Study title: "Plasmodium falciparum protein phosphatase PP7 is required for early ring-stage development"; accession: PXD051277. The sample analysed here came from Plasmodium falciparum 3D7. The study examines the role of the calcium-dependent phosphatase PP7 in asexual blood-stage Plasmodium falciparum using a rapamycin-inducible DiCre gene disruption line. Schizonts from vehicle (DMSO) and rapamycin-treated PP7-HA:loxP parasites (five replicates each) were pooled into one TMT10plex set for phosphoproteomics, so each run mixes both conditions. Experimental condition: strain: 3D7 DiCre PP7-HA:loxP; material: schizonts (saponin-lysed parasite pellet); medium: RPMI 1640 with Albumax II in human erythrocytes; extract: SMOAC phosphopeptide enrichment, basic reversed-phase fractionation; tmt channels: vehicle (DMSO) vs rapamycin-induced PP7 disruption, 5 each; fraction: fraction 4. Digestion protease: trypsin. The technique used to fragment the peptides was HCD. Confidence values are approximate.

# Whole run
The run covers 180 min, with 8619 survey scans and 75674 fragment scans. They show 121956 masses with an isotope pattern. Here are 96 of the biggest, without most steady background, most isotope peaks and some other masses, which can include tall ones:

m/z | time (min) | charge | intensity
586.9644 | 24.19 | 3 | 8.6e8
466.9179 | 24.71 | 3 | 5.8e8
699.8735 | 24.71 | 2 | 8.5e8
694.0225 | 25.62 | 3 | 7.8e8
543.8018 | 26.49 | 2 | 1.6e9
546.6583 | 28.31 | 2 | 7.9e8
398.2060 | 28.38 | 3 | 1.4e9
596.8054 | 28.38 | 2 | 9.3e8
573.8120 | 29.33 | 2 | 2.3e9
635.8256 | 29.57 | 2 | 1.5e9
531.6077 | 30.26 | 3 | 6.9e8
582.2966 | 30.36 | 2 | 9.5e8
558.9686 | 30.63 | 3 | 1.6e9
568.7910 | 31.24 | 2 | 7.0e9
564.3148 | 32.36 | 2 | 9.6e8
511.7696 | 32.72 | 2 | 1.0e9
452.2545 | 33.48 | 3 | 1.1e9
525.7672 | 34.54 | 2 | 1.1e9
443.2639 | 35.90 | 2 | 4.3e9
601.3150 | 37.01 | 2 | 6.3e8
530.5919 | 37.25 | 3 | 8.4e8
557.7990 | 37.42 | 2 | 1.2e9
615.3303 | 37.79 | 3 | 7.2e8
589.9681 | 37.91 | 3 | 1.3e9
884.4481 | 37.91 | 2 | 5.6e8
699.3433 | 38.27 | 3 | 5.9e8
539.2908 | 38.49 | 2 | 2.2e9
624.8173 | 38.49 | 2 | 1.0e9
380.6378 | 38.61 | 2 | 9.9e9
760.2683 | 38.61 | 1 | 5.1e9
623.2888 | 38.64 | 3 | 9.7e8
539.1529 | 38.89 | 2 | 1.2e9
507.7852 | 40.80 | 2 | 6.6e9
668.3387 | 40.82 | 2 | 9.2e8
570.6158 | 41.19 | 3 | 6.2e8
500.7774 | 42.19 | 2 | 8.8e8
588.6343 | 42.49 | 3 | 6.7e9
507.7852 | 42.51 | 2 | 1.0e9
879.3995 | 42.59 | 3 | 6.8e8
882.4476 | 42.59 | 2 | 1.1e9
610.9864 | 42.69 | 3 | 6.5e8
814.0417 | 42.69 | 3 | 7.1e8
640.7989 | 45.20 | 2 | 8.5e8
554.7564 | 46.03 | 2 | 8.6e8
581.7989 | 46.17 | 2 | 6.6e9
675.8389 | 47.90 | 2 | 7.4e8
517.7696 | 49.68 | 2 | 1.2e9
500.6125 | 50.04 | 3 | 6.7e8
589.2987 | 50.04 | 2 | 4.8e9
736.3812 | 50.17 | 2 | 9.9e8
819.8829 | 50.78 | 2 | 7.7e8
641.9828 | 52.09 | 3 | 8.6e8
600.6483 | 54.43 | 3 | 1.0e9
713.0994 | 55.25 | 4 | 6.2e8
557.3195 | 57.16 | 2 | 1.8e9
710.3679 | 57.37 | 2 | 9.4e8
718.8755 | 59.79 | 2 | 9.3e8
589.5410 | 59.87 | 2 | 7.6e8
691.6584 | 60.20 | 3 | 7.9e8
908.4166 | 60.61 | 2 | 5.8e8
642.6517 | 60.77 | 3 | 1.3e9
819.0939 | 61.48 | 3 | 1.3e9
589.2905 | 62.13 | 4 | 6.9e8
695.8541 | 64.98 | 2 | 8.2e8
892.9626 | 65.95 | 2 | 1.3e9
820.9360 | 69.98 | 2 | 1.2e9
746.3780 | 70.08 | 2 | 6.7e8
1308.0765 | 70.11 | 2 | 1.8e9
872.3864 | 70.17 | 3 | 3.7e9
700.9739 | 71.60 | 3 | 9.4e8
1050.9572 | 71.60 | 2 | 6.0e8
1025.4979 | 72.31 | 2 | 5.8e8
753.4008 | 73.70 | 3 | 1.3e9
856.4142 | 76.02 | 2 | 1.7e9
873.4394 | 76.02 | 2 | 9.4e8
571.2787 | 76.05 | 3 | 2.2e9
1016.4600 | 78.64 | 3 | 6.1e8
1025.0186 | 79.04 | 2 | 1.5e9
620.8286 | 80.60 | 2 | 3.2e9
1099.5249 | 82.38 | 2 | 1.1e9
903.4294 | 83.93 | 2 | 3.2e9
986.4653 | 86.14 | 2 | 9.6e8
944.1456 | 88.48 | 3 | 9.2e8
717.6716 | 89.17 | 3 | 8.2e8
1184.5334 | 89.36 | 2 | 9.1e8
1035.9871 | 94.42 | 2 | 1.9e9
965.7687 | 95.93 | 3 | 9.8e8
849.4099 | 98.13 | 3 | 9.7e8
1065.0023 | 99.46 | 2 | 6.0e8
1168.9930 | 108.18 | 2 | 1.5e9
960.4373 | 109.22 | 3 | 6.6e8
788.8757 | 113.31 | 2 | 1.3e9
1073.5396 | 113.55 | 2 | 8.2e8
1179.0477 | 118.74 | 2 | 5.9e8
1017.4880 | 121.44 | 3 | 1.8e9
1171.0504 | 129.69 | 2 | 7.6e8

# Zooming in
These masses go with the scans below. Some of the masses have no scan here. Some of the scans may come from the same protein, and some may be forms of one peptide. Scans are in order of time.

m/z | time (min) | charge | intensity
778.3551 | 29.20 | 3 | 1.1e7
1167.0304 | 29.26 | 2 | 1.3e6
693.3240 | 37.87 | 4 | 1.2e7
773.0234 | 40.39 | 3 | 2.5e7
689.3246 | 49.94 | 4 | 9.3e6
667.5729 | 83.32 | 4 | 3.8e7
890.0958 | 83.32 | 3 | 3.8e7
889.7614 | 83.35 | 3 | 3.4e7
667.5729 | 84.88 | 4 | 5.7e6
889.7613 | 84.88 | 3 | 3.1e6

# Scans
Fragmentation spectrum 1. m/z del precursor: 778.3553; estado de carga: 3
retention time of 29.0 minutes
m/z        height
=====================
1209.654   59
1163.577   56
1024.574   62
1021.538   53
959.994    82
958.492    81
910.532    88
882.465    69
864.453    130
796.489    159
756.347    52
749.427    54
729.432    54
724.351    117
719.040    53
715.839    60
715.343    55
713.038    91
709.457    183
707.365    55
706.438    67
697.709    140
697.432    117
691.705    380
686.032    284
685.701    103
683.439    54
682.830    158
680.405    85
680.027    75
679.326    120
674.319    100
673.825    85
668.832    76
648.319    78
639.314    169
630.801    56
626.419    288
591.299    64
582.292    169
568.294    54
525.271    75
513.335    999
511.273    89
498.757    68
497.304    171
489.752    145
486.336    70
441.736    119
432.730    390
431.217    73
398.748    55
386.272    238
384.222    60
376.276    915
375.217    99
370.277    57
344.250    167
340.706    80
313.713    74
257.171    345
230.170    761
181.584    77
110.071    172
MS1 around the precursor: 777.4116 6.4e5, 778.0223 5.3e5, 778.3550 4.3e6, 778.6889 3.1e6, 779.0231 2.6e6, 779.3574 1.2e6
Explained peaks: 376.28 = y1 +K[TMT6plex]; 513.34 = y2 +H; 257.17 = y2^2+; 626.42 = y3 +I; 313.71 = y3^2+; 386.27 = b1 +[TMT6plex]-R; 709.46 = y4-64; 497.30 = b2-17; 680.41 = b4-98; 340.71 = b4-98^2+; 384.22 = b5-98^2+; 882.47 = b6-98; 441.74 = b6-98^2+; 498.76 = b7-98^2+; 591.30 = b9-98^2+; 648.32 = b10-98^2+; 486.34 = a2; 110.07 = imm(H); 230.17 = cleaved tag
Putative peptide: [TMT6plex]-RQPS[Phospho]SDNANNS[Phospho]M[Oxidation]IHK[TMT6plex] - 85% or [TMT6plex]-RQPSS[Phospho]DNANNS[Phospho]M[Oxidation]IHK[TMT6plex] - 15%

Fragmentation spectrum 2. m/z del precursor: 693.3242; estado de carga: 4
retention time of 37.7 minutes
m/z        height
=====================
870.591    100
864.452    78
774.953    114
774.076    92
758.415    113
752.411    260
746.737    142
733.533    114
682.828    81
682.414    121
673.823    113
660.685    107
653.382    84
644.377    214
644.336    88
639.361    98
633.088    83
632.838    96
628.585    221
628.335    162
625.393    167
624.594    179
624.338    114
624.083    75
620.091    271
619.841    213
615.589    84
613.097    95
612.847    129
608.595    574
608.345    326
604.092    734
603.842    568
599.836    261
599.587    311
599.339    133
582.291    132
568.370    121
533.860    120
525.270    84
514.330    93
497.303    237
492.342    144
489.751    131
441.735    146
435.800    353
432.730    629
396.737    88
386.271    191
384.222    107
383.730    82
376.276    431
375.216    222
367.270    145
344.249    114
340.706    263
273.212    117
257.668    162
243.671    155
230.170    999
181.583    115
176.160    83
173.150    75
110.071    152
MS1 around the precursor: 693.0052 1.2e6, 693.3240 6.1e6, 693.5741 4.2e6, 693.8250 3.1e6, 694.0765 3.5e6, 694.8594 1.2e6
Explained peaks: 376.28 = y1 +K[TMT6plex]; 733.53 = y2 +K[TMT6plex]; 367.27 = y2^2+; 870.59 = y3 +H; 435.80 = y3^2+; 492.34 = y4^2+ +I; 386.27 = b1 +[TMT6plex]-R; 514.33 = b2 +Q; 257.67 = b2^2+; 497.30 = b2-17; 340.71 = b4-98^2+; 110.07 = imm(H); 230.17 = cleaved tag
Putative peptide: [TMT6plex]-RQPS[Phospho]S[Phospho]DNANNS[Phospho]M[Oxidation]IHK[TMT6plex]K[TMT6plex] - 45% or anything else - 55%

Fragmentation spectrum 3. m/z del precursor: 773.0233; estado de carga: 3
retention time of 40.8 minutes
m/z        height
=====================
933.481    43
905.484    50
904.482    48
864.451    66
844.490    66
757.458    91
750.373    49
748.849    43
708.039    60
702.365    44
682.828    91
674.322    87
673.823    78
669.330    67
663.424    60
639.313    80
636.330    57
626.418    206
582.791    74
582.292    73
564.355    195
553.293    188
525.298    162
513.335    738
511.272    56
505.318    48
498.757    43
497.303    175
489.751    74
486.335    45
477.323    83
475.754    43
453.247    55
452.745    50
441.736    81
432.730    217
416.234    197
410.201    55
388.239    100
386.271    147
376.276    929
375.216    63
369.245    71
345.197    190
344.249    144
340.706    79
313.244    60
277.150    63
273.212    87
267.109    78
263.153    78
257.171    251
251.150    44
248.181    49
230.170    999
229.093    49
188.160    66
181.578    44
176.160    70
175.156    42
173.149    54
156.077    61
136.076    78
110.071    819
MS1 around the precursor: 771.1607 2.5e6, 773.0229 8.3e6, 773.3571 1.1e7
Relative to scan 1, the neutral mass is about 16.00 Da lighter. Recurring here: scan 1's b1, y1, y2, y2^2+ and y3.
Explained peaks: 376.28 = y1 +K[TMT6plex]; 513.34 = y2 +H; 257.17 = y2^2+; 626.42 = y3 +I; 757.46 = y4 +M; 386.27 = b1 +[TMT6plex]-R; 497.30 = b2-17; 340.71 = b4-98^2+; 441.74 = b6-98^2+; 498.76 = b7-98^2+; 486.34 = a2; 229.09 = NN internal; 251.15 = IH internal; 110.07 = imm(H); 230.17 = cleaved tag
Putative peptide: [TMT6plex]-RQPS[Phospho]SDNANNS[Phospho]MIHK[TMT6plex] - 55% or [TMT6plex]-RQPS[Phospho]S[Phospho]DNANNSMIHK[TMT6plex] - 30% or [TMT6plex]-RQPSS[Phospho]DNANNS[Phospho]MIHK[TMT6plex] - 10%

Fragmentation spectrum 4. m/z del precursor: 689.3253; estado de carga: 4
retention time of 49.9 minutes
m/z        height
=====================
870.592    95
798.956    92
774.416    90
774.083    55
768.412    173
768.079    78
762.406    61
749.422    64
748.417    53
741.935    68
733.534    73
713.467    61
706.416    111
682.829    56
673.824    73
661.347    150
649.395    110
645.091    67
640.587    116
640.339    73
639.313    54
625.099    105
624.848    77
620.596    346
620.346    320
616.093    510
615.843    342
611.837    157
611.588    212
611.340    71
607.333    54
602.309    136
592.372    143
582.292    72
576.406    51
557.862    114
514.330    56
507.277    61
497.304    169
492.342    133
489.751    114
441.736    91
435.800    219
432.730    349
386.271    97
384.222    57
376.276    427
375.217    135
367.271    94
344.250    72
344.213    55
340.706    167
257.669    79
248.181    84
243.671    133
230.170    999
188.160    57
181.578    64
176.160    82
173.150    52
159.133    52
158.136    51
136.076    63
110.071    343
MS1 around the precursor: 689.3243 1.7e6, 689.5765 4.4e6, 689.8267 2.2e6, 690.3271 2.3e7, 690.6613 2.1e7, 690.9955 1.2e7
Explained peaks: 376.28 = y1 +K[TMT6plex]; 733.53 = y2 +K[TMT6plex]; 367.27 = y2^2+; 870.59 = y3 +H; 435.80 = y3^2+; 492.34 = y4^2+ +I; 557.86 = y5^2+ +M; 386.27 = b1 +[TMT6plex]-R; 514.33 = b2 +Q; 257.67 = b2^2+; 592.37 = y6-98^2+; 649.40 = y7-98^2+; 706.42 = y8-98^2+; 741.94 = y9-98^2+; 798.96 = y10-98^2+; 497.30 = b2-17; 340.71 = b4-98^2+; 110.07 = imm(H); 230.17 = cleaved tag
Putative peptide: [TMT6plex]-RQPS[Phospho]S[Phospho]DNANNS[Phospho]MIHK[TMT6plex]K[TMT6plex] - 90%

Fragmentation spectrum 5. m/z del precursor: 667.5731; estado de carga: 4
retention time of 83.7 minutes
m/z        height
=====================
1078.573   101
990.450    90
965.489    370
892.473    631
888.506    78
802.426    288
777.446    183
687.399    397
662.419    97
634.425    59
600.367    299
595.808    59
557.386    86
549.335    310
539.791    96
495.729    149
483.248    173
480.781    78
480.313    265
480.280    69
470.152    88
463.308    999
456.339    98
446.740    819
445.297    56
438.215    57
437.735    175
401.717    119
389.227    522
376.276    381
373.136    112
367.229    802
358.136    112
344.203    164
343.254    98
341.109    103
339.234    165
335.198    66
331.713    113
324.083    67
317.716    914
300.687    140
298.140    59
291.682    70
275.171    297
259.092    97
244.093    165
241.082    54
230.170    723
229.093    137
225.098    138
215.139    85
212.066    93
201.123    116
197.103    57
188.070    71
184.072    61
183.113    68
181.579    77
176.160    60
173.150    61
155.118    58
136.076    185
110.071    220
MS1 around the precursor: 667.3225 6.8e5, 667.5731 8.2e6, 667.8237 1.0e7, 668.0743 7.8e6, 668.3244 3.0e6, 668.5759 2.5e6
Explained peaks: 376.28 = y1 +K[TMT6plex]; 463.31 = y2 +S; 600.37 = y3 +H; 300.69 = y3^2+; 687.40 = y4 +S; 344.20 = y4^2+; 802.43 = y5 +D; 401.72 = y5^2+; 965.49 = y6 +Y; 483.25 = y6^2+; 1078.57 = y7 +I; 539.79 = y7^2+; 367.23 = b1 +[TMT6plex]-H; 480.31 = b2 +I; 438.22 = b5^2+ +S[Phospho]LD; 990.45 = b6 +D; 495.73 = b6^2+; 445.30 = y2-18; 291.68 = y3-18^2+; 335.20 = y4-18^2+; 549.34 = b3-98; 275.17 = b3-98^2+; 662.42 = b4-98; 331.71 = b4-98^2+; 777.45 = b5-98; 389.23 = b5-98^2+; 892.47 = b6-98; 446.74 = b6-98^2+; 339.23 = a1; 197.10 = SH-28 internal; 225.10 = SH internal; 229.09 = NN internal; 241.08 = EE-18 internal; 244.09 = NE internal; 259.09 = EE internal; 358.14 = NNE internal; 373.14 = NEE internal; 110.07 = imm(H); 136.08 = imm(Y); 230.17 = cleaved tag
Putative peptide: [TMT6plex]-HIS[Phospho]LDDINNEEIYDSHSK[TMT6plex] - 99%

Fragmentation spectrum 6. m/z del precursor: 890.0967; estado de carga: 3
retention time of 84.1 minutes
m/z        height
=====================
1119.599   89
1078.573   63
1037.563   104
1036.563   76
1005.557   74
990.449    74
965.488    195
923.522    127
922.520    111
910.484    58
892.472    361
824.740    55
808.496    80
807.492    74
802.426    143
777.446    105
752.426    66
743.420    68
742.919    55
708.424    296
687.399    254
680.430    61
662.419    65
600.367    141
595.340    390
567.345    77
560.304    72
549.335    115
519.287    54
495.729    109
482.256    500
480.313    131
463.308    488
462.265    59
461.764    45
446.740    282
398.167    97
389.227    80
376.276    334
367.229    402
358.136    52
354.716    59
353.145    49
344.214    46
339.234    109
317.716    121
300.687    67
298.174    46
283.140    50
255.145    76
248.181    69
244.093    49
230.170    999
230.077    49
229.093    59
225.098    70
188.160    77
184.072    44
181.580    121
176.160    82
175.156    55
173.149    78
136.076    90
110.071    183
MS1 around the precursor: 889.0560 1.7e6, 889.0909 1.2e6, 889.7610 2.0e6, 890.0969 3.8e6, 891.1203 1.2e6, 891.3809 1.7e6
Explained peaks: 376.28 = y1 +K[TMT6plex]; 463.31 = y2 +S; 600.37 = y3 +H; 300.69 = y3^2+; 687.40 = y4 +S; 802.43 = y5 +D; 965.49 = y6 +Y; 1078.57 = y7 +I; 367.23 = b1 +[TMT6plex]-H; 480.31 = b2 +I; 990.45 = b6; 495.73 = b6^2+; 549.34 = b3-98; 662.42 = b4-98; 777.45 = b5-98; 389.23 = b5-98^2+; 892.47 = b6-98; 446.74 = b6-98^2+; 1005.56 = b7-98; 1119.60 = b8-98; 560.30 = b8-98^2+; 339.23 = a1; 225.10 = SH internal; 229.09 = NN internal; 244.09 = NE internal; 358.14 = NNE internal; 110.07 = imm(H); 136.08 = imm(Y); 230.17 = cleaved tag
Putative peptide: [TMT6plex]-HIS[Phospho]LDDINNEEIYDSHSK[TMT6plex] as its M+1 isotope - 99%

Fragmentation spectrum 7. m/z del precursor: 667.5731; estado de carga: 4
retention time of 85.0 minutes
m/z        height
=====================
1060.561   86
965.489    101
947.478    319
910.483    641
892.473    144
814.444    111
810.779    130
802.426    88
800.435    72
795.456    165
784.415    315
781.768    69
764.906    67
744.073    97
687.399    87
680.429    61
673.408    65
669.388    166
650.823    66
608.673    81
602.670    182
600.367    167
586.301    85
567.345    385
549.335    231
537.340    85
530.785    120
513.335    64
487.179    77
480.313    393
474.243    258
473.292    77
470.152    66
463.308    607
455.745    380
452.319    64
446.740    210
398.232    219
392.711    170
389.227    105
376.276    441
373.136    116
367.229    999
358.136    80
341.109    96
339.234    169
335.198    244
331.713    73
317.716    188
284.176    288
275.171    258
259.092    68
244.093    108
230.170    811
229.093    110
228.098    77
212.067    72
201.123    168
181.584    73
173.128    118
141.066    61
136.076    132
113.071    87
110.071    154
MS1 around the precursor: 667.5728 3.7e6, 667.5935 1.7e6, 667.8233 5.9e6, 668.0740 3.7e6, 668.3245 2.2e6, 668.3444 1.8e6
The same precursor as scan 5. A modification may sit on another residue here, which would move the fragments between the two sites. Recurring here: scan 5's b1, b2, y1, y2 and y3.
Explained peaks: 376.28 = y1 +K[TMT6plex]; 463.31 = y2 +S; 600.37 = y3 +H; 367.23 = b1 +[TMT6plex]-H; 480.31 = b2 +I; 567.35 = b3 +S; 284.18 = b3^2+; 680.43 = b4 +L; 795.46 = b5 +D; 398.23 = b5^2+; 910.48 = b6 +D; 455.75 = b6^2+; 669.39 = y4-98; 335.20 = y4-98^2+; 784.42 = y5-98; 392.71 = y5-98^2+; 947.48 = y6-98; 474.24 = y6-98^2+; 1060.56 = y7-98; 530.79 = y7-98^2+; 549.34 = b3-18; 275.17 = b3-18^2+; 331.71 = b4-18^2+; 389.23 = b5-18^2+; 892.47 = b6-18; 446.74 = b6-18^2+; 339.23 = a1; 452.32 = a2; 173.13 = IS-28 internal; 201.12 = IS internal; 229.09 = NN internal; 244.09 = NE internal; 259.09 = EE internal; 358.14 = NNE internal; 373.14 = NEE internal; 487.18 = NNEE internal; 110.07 = imm(H); 136.08 = imm(Y); 230.17 = cleaved tag
Putative peptide: [TMT6plex]-HISLDDINNEEIYDS[Phospho]HSK[TMT6plex] - 99%

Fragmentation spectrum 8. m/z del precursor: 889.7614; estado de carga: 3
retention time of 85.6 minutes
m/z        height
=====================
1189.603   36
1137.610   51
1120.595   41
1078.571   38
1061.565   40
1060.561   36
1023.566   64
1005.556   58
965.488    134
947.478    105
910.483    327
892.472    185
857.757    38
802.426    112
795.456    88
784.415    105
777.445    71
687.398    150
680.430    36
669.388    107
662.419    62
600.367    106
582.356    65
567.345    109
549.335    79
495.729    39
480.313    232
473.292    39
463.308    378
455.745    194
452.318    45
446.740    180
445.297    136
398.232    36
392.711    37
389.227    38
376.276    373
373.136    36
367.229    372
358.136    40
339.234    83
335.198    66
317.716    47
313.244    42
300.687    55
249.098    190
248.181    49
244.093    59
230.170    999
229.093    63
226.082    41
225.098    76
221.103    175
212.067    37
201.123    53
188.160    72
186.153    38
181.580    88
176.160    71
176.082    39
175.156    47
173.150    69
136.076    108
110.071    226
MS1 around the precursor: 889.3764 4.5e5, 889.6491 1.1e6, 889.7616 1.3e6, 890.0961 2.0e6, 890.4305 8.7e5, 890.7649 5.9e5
Same neutral mass as scan 5, in a different charge state, but 2 min later. A modification may sit on another residue here, which would move the fragments between the two sites. Recurring here: that scan's b1, b2, y1, y2, y3 and y3^2+.
Explained peaks: 376.28 = y1 +K[TMT6plex]; 463.31 = y2 +S; 600.37 = y3 +H; 300.69 = y3^2+; 367.23 = b1 +[TMT6plex]-H; 480.31 = b2 +I; 567.35 = b3 +S; 680.43 = b4 +L; 795.46 = b5 +D; 398.23 = b5^2+; 910.48 = b6 +D; 455.75 = b6^2+; 1023.57 = b7 +I; 1137.61 = b8 +N; 445.30 = y2-18; 582.36 = y3-18; 669.39 = y4-98; 335.20 = y4-98^2+; 784.42 = y5-98; 392.71 = y5-98^2+; 947.48 = y6-98; 1060.56 = y7-98; 1189.60 = y8-98; 549.34 = b3-18; 662.42 = b4-18; 777.45 = b5-18; 389.23 = b5-18^2+; 892.47 = b6-18; 446.74 = b6-18^2+; 1005.56 = b7-18; 339.23 = a1; 452.32 = a2; 201.12 = IS internal; 225.10 = HS internal; 226.08 = NE-18 internal; 229.09 = NN internal; 244.09 = NE internal; 358.14 = NNE internal; 373.14 = NEE internal; 110.07 = imm(H); 136.08 = imm(Y); 230.17 = cleaved tag; 1061.57 = y7-98 13C
Putative peptide: [TMT6plex]-HISLDDINNEEIYDS[Phospho]HSK[TMT6plex] - 98%

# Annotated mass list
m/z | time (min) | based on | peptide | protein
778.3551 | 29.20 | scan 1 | [TMT6plex]-RQPS[Phospho]SDNANNS[Phospho]M[Oxidation]IHK[TMT6plex] (site uncertain) | Uncharacterized protein (Q8IEJ4)
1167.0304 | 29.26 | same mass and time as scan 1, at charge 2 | [TMT6plex]-RQPS[Phospho]SDNANNS[Phospho]M[Oxidation]IHK[TMT6plex] (site uncertain) | Uncharacterized protein (Q8IEJ4)
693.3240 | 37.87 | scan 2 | [TMT6plex]-RQPS[Phospho]S[Phospho]DNANNS[Phospho]M[Oxidation]IHK[TMT6plex]K[TMT6plex] (only a guess) | Uncharacterized protein (Q8IEJ4), if the peptide is right
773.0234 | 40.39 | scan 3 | [TMT6plex]-RQPS[Phospho]SDNANNS[Phospho]MIHK[TMT6plex] (site uncertain) | Uncharacterized protein (Q8IEJ4)
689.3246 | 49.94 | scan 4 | [TMT6plex]-RQPS[Phospho]S[Phospho]DNANNS[Phospho]MIHK[TMT6plex]K[TMT6plex] | Uncharacterized protein (Q8IEJ4)
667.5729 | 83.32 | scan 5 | [TMT6plex]-HIS[Phospho]LDDINNEEIYDSHSK[TMT6plex] | Uncharacterized protein (Q8IEJ4)
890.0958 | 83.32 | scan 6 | [TMT6plex]-HIS[Phospho]LDDINNEEIYDSHSK[TMT6plex] as its M+1 isotope | Uncharacterized protein (Q8IEJ4)
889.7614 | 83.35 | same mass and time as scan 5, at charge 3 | [TMT6plex]-HIS[Phospho]LDDINNEEIYDSHSK[TMT6plex] | Uncharacterized protein (Q8IEJ4)
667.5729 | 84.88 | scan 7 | [TMT6plex]-HISLDDINNEEIYDS[Phospho]HSK[TMT6plex] | Uncharacterized protein (Q8IEJ4)
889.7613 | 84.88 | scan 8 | [TMT6plex]-HISLDDINNEEIYDS[Phospho]HSK[TMT6plex] | Uncharacterized protein (Q8IEJ4)

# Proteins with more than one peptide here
- Scans 1, 3, 4, 5, 6, 7 and 8: 3 peptides of Uncharacterized protein (PF3D7_1312800, Q8IEJ4). These scans cover residues 1478-1493 and 1553-1570 of its 2361 residues. Scan 2 may belong here too.